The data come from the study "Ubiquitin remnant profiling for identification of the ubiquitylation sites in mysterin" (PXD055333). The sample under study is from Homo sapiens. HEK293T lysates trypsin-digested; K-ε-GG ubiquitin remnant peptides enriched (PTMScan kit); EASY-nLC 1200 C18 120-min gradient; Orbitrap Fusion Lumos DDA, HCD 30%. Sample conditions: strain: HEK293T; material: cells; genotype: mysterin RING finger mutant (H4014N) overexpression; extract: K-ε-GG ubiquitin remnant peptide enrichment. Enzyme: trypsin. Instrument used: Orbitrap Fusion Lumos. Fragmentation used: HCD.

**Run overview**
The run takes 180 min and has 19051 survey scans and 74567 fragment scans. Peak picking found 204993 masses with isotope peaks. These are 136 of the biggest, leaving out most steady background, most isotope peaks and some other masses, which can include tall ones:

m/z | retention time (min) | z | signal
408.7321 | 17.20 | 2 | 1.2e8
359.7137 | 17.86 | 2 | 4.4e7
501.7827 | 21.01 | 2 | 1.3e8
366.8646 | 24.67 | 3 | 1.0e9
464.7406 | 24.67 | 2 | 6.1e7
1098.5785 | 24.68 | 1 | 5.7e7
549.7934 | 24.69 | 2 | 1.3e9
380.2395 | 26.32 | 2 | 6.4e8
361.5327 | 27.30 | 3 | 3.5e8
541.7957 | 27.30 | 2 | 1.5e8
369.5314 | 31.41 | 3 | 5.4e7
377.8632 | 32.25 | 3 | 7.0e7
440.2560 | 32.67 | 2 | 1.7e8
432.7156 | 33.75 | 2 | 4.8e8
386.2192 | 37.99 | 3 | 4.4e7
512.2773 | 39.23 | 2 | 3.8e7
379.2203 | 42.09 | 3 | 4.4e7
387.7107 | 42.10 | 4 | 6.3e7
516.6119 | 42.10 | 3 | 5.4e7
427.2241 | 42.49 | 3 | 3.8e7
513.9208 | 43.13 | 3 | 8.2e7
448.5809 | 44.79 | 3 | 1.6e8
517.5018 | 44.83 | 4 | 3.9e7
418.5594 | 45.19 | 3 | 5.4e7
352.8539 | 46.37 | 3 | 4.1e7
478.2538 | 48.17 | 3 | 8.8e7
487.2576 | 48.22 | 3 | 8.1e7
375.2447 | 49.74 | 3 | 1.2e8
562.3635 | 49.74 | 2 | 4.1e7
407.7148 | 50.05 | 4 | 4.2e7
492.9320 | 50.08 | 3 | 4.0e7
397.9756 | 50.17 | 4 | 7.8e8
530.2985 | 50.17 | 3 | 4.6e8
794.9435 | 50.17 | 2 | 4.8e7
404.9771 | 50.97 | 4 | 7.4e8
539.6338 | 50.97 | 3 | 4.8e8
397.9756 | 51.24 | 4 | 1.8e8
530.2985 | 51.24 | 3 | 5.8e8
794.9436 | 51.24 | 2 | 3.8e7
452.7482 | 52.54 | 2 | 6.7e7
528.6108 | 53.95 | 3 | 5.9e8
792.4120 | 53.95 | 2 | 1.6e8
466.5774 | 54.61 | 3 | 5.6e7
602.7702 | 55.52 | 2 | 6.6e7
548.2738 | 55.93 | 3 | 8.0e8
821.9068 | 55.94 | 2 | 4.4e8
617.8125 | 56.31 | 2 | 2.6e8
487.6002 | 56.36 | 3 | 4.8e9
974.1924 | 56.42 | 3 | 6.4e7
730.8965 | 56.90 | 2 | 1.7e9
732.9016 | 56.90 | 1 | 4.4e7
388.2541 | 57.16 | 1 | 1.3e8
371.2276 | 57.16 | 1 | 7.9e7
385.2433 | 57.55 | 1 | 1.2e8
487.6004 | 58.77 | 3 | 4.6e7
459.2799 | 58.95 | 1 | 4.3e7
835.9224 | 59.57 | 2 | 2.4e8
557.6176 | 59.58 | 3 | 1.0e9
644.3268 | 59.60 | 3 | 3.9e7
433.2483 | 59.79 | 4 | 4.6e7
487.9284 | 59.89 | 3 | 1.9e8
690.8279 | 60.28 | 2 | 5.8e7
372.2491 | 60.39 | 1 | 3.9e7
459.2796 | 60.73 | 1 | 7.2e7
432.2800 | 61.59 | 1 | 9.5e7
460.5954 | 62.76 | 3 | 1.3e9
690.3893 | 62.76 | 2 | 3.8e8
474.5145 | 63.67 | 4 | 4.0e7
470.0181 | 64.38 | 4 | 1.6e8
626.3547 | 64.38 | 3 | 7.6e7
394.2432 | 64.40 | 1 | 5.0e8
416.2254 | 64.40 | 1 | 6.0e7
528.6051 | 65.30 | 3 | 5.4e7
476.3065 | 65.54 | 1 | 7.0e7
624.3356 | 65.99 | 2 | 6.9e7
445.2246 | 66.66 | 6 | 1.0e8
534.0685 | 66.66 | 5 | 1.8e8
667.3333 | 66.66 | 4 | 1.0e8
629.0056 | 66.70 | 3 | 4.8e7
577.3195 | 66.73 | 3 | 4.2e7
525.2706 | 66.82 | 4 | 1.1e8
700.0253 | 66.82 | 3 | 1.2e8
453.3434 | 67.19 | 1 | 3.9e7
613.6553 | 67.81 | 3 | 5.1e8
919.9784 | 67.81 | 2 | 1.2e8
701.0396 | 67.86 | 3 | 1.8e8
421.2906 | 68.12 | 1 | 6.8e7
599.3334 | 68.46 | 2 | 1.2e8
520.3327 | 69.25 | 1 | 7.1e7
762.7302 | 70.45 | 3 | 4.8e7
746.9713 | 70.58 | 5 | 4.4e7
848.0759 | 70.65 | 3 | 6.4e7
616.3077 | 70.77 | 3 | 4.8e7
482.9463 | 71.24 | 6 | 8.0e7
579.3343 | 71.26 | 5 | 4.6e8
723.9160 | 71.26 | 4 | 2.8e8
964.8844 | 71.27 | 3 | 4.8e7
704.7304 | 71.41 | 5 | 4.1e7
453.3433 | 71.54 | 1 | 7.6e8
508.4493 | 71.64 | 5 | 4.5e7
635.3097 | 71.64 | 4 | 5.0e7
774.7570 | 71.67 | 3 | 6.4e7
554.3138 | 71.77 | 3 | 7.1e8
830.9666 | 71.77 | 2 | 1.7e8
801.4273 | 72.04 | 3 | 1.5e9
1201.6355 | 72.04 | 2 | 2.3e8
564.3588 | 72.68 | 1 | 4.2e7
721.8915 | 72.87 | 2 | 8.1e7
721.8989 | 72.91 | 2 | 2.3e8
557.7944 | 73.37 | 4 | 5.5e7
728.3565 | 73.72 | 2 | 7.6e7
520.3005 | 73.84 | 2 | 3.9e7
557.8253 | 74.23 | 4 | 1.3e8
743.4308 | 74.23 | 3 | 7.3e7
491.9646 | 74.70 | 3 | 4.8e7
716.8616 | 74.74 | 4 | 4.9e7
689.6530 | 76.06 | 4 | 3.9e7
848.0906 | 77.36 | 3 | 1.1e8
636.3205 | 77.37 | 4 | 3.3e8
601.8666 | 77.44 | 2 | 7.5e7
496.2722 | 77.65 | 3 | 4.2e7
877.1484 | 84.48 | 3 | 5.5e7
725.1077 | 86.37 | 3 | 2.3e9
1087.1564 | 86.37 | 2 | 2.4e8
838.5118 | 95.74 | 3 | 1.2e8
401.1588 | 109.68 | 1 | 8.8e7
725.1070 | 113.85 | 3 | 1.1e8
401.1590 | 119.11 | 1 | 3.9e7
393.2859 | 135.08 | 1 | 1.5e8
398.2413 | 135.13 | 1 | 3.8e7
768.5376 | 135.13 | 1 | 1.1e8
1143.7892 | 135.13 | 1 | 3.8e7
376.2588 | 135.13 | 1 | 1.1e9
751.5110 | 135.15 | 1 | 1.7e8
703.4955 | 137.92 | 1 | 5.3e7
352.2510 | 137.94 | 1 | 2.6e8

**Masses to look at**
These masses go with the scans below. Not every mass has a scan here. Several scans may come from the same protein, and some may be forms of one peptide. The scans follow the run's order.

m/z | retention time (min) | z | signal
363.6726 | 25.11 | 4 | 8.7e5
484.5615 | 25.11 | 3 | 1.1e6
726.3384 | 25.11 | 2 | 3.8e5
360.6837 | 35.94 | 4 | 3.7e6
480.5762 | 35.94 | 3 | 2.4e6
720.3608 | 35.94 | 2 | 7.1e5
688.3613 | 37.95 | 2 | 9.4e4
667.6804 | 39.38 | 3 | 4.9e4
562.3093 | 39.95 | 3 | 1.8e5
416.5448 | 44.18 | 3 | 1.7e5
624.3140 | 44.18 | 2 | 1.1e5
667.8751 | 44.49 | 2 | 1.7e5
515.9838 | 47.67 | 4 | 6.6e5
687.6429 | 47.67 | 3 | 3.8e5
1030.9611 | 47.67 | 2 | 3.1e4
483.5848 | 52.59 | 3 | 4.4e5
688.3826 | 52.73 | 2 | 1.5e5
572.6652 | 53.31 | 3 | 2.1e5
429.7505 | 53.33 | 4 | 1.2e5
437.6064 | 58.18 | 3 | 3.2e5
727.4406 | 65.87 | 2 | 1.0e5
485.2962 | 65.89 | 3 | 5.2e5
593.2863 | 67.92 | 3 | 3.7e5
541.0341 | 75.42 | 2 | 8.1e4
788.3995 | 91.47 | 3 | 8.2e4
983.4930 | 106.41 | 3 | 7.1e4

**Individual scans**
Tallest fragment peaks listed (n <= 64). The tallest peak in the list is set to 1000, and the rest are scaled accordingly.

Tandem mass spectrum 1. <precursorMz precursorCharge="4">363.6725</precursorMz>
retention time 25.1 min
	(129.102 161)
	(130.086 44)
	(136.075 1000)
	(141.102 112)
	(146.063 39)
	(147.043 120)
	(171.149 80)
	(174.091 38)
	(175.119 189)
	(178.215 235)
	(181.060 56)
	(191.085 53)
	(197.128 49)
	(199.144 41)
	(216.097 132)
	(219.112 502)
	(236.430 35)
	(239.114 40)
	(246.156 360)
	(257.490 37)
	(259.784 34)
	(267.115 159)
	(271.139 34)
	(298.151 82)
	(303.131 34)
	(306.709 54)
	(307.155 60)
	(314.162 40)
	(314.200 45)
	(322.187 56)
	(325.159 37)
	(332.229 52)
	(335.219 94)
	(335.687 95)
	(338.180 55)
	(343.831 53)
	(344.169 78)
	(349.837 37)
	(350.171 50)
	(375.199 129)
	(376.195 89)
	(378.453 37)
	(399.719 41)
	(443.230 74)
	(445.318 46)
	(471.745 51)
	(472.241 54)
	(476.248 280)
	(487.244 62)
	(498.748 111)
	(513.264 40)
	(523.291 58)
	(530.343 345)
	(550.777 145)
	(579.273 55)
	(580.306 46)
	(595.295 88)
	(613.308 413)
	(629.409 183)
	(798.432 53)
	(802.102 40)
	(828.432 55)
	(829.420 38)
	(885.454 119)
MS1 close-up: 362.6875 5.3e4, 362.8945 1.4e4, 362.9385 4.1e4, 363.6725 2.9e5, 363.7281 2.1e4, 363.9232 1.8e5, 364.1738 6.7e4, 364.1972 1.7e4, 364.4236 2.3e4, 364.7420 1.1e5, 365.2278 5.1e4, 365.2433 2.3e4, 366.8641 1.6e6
Top hit: YMSQSK(+114.04)HTEAR (almost certain, 99%)
Source protein: Golgi to ER traffic protein 4 homolog (GET4, Q7L5D6)
Annotated peaks: 175.119: y1, 246.156: y2, 375.199: y3, 476.248: y4, 613.308: y5, 307.155: y5++, 471.745: y7++, 595.295: y5-H2O, 298.151: y5-H2O++, 267.115: a2, 303.131: internal-SQS, 136.075: immonium Y

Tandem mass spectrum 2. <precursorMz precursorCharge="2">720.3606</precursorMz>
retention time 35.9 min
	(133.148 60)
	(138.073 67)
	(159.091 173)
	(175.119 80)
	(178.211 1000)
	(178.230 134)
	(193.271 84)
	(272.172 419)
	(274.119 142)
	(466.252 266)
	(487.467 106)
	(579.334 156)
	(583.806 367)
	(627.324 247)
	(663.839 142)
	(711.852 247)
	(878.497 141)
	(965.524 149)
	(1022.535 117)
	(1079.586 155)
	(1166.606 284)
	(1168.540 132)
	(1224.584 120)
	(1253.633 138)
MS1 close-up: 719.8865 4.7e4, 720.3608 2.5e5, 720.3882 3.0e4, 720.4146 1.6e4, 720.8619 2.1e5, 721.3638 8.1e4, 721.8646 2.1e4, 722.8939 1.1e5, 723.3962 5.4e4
Top hit: WSSGGSGK(+114.04)LGHPR (almost certain, 99%)
Source protein: Golgi to ER traffic protein 4 homolog (GET4, Q7L5D6)
Annotated peaks: 175.119: y1, 272.172: y2, 466.252: y4, 579.334: y5, 878.497: y7, 965.524: y8, 1022.535: y9, 1079.586: y10, 1166.606: y11, 583.806: y11++, 1253.633: y12, 627.324: y12++, 274.119: b2, 1168.540: b11, 711.852: p-NH3++, 159.091: immonium W

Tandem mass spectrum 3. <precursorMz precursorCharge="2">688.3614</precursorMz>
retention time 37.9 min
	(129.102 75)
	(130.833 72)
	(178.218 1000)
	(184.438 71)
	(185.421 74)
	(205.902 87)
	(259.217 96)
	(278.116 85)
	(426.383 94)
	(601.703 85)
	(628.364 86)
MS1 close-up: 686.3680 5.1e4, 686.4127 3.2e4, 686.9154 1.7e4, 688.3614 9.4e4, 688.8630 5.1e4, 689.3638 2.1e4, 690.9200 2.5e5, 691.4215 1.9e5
Top hit: KAWK(+114.04)MQGVGEK (less likely, 35%); K(+114.04)AWKMQGVGEK (less likely, 20%); anything else (about even, 45%)
Too few site-determining ions to place the modification firmly.
Source protein: Ubiquitin carboxyl-terminal hydrolase 22 (USP22, Q9UPT9), if the peptide is right
Annotated peaks (top candidate): 628.364: b4, 129.102: y1-H2O

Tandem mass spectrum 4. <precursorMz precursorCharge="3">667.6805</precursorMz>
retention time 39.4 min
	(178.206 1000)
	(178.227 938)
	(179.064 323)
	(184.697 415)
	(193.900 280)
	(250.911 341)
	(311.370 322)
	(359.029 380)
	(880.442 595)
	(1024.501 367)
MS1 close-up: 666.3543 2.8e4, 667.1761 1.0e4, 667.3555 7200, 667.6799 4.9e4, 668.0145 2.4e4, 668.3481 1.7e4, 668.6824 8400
Top hit: LQVK(+114.04)EHQHEEIQNVR (about even, 60%); anything else (about even, 40%)
Source protein: Atlastin-3 (ATL3, Q6DD88), if the peptide is right
Annotated peaks: 1024.501: y8, 880.442: y13++

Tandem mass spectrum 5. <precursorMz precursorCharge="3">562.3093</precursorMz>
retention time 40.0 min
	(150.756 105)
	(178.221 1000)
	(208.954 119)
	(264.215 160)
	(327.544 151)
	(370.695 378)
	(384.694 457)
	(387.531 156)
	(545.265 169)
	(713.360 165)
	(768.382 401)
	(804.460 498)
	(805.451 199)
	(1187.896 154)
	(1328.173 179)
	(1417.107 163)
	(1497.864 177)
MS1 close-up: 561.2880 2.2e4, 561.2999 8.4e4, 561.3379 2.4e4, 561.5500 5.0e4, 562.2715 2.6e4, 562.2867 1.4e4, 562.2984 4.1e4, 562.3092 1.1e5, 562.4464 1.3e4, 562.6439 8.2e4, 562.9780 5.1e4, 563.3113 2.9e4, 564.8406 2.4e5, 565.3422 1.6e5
Top hit: FTRPEHLGSSAK(+114.04)IK (about even, 55%); anything else (about even, 45%)
Source protein: Ubiquitin carboxyl-terminal hydrolase 22 (USP22, Q9UPT9) (or a close relative), if the peptide is right
Annotated peaks: 804.460: y7, 768.382: b6, 384.694: b6++, 713.360: b12++

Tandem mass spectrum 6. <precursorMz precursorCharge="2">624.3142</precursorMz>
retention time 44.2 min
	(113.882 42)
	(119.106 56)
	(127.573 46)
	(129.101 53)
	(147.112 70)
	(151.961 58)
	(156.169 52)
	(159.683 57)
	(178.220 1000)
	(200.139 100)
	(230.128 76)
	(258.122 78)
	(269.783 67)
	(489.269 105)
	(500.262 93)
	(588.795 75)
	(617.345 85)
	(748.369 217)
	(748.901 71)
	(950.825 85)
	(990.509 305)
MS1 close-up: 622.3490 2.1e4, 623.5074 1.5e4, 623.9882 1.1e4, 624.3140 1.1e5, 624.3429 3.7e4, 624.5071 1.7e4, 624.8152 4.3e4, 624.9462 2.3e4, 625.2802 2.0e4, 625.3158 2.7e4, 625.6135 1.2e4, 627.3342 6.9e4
Top hit: AWK(+114.04)MQGVGEK (almost certain, 99%)
Source protein: Ubiquitin carboxyl-terminal hydrolase 22 (USP22, Q9UPT9)
Annotated peaks: 147.112: y1, 489.269: y5, 748.369: y7, 990.509: y8, 588.795: y9++, 258.122: b2, 500.262: b3, 129.101: y1-H2O, 230.128: a2

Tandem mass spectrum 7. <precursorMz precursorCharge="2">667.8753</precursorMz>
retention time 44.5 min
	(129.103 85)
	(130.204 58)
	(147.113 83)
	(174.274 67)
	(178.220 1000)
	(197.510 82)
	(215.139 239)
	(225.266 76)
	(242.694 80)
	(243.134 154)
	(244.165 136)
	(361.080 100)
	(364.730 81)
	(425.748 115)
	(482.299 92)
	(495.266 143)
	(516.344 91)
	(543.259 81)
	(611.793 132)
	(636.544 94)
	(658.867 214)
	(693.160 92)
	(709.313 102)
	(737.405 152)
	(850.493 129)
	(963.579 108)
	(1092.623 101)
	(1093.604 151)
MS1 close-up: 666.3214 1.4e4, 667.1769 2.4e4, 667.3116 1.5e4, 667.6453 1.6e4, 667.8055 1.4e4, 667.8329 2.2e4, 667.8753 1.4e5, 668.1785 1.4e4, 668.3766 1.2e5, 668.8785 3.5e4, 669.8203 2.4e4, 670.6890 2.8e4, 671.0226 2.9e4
Top hit: ELELLK(+114.04)HNPK (almost certain, 99%)
Source protein: Ubiquitin carboxyl-terminal hydrolase 22 (USP22, Q9UPT9)
Annotated peaks: 147.113: y1, 244.165: y2, 495.266: y4, 737.405: y5, 850.493: y6, 425.748: y6++, 963.579: y7, 1092.623: y8, 243.134: b2, 129.103: y1-H2O, 215.139: a2, 658.867: p-H2O++

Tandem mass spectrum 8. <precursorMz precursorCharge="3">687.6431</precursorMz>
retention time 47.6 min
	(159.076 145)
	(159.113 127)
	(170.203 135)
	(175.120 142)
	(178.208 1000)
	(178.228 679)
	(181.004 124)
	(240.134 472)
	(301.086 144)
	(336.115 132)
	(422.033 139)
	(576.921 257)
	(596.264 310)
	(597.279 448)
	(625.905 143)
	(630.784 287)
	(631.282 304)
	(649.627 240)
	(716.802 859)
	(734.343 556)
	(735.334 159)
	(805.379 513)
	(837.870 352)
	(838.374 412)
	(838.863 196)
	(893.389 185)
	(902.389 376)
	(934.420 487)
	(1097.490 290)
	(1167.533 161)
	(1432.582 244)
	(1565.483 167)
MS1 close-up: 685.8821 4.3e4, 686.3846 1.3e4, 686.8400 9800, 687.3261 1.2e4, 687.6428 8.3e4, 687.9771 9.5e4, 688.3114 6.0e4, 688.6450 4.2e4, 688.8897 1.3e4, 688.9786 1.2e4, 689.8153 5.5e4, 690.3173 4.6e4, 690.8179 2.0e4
Top hit: ASVEK(+114.04)GDYYEAHQMYR (almost certain, 99%)
Source protein: Golgi to ER traffic protein 4 homolog (GET4, Q7L5D6)
Annotated peaks: 175.120: y1, 597.279: y4, 734.343: y5, 805.379: y6, 934.420: y7, 1097.490: y8, 630.784: y9++, 1432.582: y11, 716.802: y11++, 837.870: y12++, 902.389: y13++, 159.076: b2, 893.389: y13-H2O++, 240.134: b3-H2O, 631.282: y9++ iso1, 838.374: y12++ iso1

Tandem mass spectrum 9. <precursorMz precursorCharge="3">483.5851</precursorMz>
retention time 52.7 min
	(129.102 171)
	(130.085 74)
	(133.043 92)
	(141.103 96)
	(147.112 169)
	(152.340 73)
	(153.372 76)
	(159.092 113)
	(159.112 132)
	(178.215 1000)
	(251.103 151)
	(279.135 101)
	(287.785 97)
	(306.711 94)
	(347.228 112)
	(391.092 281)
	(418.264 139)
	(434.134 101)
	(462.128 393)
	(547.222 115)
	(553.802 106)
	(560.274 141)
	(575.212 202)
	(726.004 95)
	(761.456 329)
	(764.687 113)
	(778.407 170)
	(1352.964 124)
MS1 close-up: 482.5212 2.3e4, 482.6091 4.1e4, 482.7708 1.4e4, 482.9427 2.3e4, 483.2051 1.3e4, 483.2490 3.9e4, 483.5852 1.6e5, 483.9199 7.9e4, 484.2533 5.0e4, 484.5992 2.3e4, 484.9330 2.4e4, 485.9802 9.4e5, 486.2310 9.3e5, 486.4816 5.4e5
Top hit: C(+57.02)DDAIITK(+114.04)ASIK (almost certain, 99%)
Source protein: Ubiquitin carboxyl-terminal hydrolase 22 (USP22, Q9UPT9)
Annotated peaks: 147.112: y1, 347.228: y3, 418.264: y4, 761.456: y6, 391.092: b3, 462.128: b4, 575.212: b5, 129.102: y1-H2O, 130.085: y1-NH3, 133.043: a1, 434.134: a4

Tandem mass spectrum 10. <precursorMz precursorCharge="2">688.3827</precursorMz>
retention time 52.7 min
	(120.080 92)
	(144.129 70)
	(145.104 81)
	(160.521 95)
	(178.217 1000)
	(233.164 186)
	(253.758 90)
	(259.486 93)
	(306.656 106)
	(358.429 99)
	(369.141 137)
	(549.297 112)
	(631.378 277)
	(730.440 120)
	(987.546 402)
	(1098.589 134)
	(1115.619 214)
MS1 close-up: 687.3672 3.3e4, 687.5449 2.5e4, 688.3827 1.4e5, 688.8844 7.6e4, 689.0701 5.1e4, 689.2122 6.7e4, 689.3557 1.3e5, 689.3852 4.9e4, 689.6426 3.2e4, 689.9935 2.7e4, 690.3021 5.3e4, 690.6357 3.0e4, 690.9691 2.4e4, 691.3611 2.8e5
Top hit: IFQEQVEK(+114.04)LK (more likely than not, 70%); IFQEQVEKLK(+114.04) (less likely, 20%)
Too few site-determining ions to place the modification firmly.
Source protein: COUP transcription factor 2 (NR2F2, P24468) (or a close relative)
Annotated peaks (top candidate): 631.378: y4, 730.440: y5, 987.546: y7, 1115.619: y8, 1098.589: y8-NH3, 549.297: y8-H2O++, 233.164: a2, 120.080: immonium F

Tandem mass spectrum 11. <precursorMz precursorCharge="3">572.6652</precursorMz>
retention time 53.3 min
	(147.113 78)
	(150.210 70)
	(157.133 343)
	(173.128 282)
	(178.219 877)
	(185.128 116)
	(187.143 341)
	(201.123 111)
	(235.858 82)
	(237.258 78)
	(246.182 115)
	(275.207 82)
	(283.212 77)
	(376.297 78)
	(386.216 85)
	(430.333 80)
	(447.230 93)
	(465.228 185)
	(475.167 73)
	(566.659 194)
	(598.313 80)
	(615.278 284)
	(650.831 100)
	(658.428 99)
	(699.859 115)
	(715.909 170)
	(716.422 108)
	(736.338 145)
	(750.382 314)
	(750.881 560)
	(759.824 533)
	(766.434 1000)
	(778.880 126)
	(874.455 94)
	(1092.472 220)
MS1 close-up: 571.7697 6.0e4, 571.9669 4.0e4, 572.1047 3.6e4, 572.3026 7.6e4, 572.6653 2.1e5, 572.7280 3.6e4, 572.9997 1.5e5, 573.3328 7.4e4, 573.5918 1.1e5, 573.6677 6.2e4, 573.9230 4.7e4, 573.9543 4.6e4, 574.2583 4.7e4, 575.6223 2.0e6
Top hit: ALTQRPDYIK(+114.04)AVVK (highly likely, 90%)
Source protein: Anaphase-promoting complex subunit 7 (ANAPC7, Q9UJX3)
Annotated peaks: 147.113: y1, 246.182: y2, 173.128: y3++, 658.428: y5, 715.909: y11++, 766.434: y12++, 185.128: b2, 157.133: a2, 566.659: p-H2O+++, 386.216: internal-TQR

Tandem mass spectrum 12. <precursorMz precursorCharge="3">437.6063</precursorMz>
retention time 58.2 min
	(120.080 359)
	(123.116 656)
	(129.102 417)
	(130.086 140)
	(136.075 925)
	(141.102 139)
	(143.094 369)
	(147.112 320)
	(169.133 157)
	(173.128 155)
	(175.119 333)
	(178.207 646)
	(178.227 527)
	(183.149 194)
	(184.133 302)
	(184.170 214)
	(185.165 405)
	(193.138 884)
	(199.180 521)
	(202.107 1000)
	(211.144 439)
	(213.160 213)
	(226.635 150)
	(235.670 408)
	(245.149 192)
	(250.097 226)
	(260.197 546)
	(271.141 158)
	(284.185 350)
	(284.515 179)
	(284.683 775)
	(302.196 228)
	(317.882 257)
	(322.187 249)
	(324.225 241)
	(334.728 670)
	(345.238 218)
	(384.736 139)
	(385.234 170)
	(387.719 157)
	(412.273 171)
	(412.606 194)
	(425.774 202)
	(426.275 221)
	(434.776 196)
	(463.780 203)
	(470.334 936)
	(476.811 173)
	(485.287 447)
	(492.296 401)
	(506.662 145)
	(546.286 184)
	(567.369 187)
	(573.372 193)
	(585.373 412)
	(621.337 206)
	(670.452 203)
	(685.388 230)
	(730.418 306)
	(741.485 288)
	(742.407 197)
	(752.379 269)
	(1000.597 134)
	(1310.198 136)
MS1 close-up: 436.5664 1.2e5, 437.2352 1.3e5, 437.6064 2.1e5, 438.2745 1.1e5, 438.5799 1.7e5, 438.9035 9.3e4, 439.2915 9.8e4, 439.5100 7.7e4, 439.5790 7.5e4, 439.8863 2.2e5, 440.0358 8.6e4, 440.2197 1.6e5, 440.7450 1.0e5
Top hit: VLDK(+114.04)ATVPIIK (almost certain, 99%)
Source protein: Terminal nucleotidyltransferase 4B (TENT4B, Q8NDF8) (or a close relative)
Annotated peaks: 147.112: y1, 260.197: y2, 470.334: y4, 235.670: y4++, 670.452: y6, 741.485: y7, 213.160: b2, 742.407: b6, 129.102: y1-H2O, 130.086: y1-NH3, 185.165: a2

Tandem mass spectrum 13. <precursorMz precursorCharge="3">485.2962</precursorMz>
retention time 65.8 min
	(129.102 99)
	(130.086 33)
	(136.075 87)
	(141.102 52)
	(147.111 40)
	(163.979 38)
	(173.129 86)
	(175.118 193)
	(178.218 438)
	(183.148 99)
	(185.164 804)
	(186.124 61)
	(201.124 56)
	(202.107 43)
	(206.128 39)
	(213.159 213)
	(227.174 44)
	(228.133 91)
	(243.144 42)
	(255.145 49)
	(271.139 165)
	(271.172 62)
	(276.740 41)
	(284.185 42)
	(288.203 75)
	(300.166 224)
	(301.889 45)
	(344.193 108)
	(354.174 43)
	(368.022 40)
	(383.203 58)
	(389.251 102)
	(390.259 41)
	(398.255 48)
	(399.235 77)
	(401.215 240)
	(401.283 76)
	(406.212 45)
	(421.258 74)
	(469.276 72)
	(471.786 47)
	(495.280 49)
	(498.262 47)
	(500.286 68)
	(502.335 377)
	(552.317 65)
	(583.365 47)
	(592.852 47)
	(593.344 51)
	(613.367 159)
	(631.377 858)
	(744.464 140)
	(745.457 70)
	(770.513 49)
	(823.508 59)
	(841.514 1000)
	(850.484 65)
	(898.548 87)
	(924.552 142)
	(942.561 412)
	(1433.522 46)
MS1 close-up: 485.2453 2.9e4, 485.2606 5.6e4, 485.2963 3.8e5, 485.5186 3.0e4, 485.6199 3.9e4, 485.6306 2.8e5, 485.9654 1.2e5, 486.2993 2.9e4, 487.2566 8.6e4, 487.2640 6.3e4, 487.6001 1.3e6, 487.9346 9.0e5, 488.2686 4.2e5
Top hit: LVGK(+114.04)TPIETLIR (almost certain, 99%)
Source protein: COUP transcription factor 2 (NR2F2, P24468) (or a close relative)
Annotated peaks: 175.118: y1, 288.203: y2, 401.283: y3, 502.335: y4, 631.377: y5, 744.464: y6, 841.514: y7, 421.258: y7++, 942.561: y8, 471.786: y8++, 592.852: y9++, 213.159: b2, 613.367: b5, 823.508: b7, 271.172: y2-NH3, 924.552: y8-H2O, 185.164: a2, 227.174: internal-LI, 300.166: internal-GK(+114.04), 344.193: internal-K(+114.04)T, 383.203: internal-GK(+114.04)T-H2O, 399.235: internal-VGK(+114.04), 401.215: internal-GK(+114.04)T, 500.286: internal-VGK(+114.04)T

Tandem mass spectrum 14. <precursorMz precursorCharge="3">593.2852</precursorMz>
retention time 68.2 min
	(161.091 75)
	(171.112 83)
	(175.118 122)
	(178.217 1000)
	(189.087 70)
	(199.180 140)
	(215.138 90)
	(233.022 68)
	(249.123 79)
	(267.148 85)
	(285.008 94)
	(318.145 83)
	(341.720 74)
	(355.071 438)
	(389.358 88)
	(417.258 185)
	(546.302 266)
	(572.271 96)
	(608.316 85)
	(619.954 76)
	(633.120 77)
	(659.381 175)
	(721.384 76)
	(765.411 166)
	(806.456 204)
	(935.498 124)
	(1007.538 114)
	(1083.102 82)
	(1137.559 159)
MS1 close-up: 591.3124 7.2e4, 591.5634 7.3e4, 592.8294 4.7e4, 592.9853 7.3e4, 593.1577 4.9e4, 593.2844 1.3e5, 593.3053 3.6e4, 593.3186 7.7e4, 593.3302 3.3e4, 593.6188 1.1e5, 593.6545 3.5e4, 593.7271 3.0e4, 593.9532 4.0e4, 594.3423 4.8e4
Top hit: STFFGTSDEFIEK(+114.04)R (almost certain, 99%)
Source protein: Sorting nexin-11 (SNX11, Q9Y5W9)
Annotated peaks: 175.118: y1, 417.258: y2, 546.302: y3, 659.381: y4, 806.456: y5, 935.498: y6, 1137.559: y8, 189.087: b2, 318.145: b3-H2O, 161.091: a2

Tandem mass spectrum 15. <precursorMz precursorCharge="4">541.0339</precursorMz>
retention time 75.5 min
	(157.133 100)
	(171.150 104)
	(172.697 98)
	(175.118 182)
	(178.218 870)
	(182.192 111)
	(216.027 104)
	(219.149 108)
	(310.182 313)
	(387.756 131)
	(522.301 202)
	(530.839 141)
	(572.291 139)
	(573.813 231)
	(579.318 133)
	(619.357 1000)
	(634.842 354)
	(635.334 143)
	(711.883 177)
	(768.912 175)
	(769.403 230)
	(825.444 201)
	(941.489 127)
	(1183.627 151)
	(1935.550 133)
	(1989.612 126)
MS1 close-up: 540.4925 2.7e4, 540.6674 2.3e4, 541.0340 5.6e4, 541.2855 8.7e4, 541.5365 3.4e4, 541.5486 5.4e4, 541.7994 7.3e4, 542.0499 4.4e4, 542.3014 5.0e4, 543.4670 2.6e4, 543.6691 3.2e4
Top hit: (-17.03)-QTLDALNYLHDNK(+114.04)IIHR (highly likely, 90%)
Source protein: STE20-like serine/threonine-protein kinase (SLK, Q9H2G2)
Annotated peaks: 175.118: y1, 573.813: y8++, 711.883: y10++, 768.912: y11++, 825.444: y12++

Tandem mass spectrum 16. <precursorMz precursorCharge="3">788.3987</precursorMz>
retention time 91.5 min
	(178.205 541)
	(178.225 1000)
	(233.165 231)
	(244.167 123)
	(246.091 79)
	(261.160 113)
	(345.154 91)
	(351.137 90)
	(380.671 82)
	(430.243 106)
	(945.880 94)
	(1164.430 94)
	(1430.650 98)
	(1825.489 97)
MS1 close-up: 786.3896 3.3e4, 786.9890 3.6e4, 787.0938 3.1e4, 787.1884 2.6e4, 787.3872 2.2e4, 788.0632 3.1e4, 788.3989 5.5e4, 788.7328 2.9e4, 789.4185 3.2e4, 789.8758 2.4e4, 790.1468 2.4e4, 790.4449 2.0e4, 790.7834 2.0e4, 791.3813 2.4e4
Top hit: FLMNVITIEDYK(+114.04)STYWPK selected as M+1 (about even, 60%); anything else (about even, 40%)
Source protein: CDK2-associated and cullin domain-containing protein 1 (CACUL1, Q86Y37), if the peptide is right
Annotated peaks: 244.167: y2, 430.243: y3, 1430.650: y10, 261.160: b2, 233.165: a2

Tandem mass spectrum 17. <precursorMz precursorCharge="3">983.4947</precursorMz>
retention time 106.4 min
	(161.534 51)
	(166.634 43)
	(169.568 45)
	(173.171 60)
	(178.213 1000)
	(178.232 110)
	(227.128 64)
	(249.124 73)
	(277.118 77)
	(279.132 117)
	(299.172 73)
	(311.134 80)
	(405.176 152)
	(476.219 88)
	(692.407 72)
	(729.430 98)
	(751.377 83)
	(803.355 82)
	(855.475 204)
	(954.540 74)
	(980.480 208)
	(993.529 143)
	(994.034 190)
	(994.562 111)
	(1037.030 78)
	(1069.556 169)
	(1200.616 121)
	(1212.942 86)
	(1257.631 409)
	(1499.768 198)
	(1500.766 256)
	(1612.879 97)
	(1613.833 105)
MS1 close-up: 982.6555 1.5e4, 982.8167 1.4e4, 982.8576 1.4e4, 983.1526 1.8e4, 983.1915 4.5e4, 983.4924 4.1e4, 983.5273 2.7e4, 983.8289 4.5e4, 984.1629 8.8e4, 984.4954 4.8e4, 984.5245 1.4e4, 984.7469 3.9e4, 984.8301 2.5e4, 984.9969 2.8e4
Top hit: FEQAQMLDPYLIK(+114.04)GMDVYGYLLAR (almost certain, 99%)
Source protein: Anaphase-promoting complex subunit 7 (ANAPC7, Q9UJX3)
Annotated peaks: 692.407: y6, 855.475: y7, 954.540: y8, 1069.556: y9, 1200.616: y10, 1257.631: y11, 1499.768: y12, 1612.879: y13, 993.529: y16++, 277.118: b2, 405.176: b3, 476.219: b4, 249.124: a2, 729.430: internal-PYLIK(+114.04), 994.034: y16++ iso1, 1500.766: y12 iso1

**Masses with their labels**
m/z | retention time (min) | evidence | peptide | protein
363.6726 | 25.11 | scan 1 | YMSQSK(+114.04)HTEAR | GET4
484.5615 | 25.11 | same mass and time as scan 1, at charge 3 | YMSQSK(+114.04)HTEAR | GET4
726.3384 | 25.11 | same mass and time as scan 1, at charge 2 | YMSQSK(+114.04)HTEAR | GET4
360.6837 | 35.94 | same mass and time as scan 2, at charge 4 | WSSGGSGK(+114.04)LGHPR | GET4
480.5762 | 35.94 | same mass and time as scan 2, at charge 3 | WSSGGSGK(+114.04)LGHPR | GET4
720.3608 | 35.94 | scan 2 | WSSGGSGK(+114.04)LGHPR | GET4
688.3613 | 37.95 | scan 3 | KAWK(+114.04)MQGVGEK (only a guess) | USP22, if the peptide is right
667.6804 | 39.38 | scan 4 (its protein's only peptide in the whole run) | LQVK(+114.04)EHQHEEIQNVR (uncertain) | ATL3, if the peptide is right (rests on one peptide)
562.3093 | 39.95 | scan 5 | FTRPEHLGSSAK(+114.04)IK (uncertain) | USP22 (or a close relative), if the peptide is right
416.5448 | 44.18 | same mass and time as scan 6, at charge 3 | AWK(+114.04)MQGVGEK | USP22
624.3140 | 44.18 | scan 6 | AWK(+114.04)MQGVGEK | USP22
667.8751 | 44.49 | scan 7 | ELELLK(+114.04)HNPK | USP22
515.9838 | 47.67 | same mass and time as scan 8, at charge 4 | ASVEK(+114.04)GDYYEAHQMYR | GET4
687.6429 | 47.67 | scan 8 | ASVEK(+114.04)GDYYEAHQMYR | GET4
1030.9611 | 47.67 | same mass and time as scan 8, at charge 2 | ASVEK(+114.04)GDYYEAHQMYR | GET4
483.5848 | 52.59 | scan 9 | C(+57.02)DDAIITK(+114.04)ASIK | USP22
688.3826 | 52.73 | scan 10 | IFQEQVEK(+114.04)LK (site uncertain) | NR2F2 (or a close relative)
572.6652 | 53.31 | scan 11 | ALTQRPDYIK(+114.04)AVVK | ANAPC7
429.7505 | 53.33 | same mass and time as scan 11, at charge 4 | ALTQRPDYIK(+114.04)AVVK | ANAPC7
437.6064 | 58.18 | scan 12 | VLDK(+114.04)ATVPIIK | TENT4B (or a close relative)
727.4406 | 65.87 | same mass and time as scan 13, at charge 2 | LVGK(+114.04)TPIETLIR | NR2F2 (or a close relative)
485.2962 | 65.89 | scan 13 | LVGK(+114.04)TPIETLIR | NR2F2 (or a close relative)
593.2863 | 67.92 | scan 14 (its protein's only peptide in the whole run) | STFFGTSDEFIEK(+114.04)R | SNX11 (rests on one peptide)
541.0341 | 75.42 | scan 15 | (-17.03)-QTLDALNYLHDNK(+114.04)IIHR | SLK
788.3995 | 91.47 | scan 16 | FLMNVITIEDYK(+114.04)STYWPK selected as M+1 (uncertain) | CACUL1, if the peptide is right
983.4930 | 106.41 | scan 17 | FEQAQMLDPYLIK(+114.04)GMDVYGYLLAR | ANAPC7

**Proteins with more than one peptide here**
- Scans 1, 2 and 8: 3 peptides of Golgi to ER traffic protein 4 homolog (GET4, Q7L5D6). These scans cover residues 32-47, 53-63 and 132-144 of its 327 residues.
- Scans 6, 7 and 9: 3 peptides of Ubiquitin carboxyl-terminal hydrolase 22 (USP22, Q9UPT9). These scans cover residues 135-144, 154-163 and 494-505 of its 525 residues. Scans 3 and 5 may belong here too.
- Scans 10 and 13: 2 peptides of COUP transcription factor 2 (NR2F2, P24468). These scans cover residues 294-303 and 386-397 of its 414 residues. Each could also come from a close relative.
- Scans 11 and 17: 2 peptides of Anaphase-promoting complex subunit 7 (ANAPC7, Q9UJX3). These scans cover residues 260-283 and 434-447 of its 565 residues.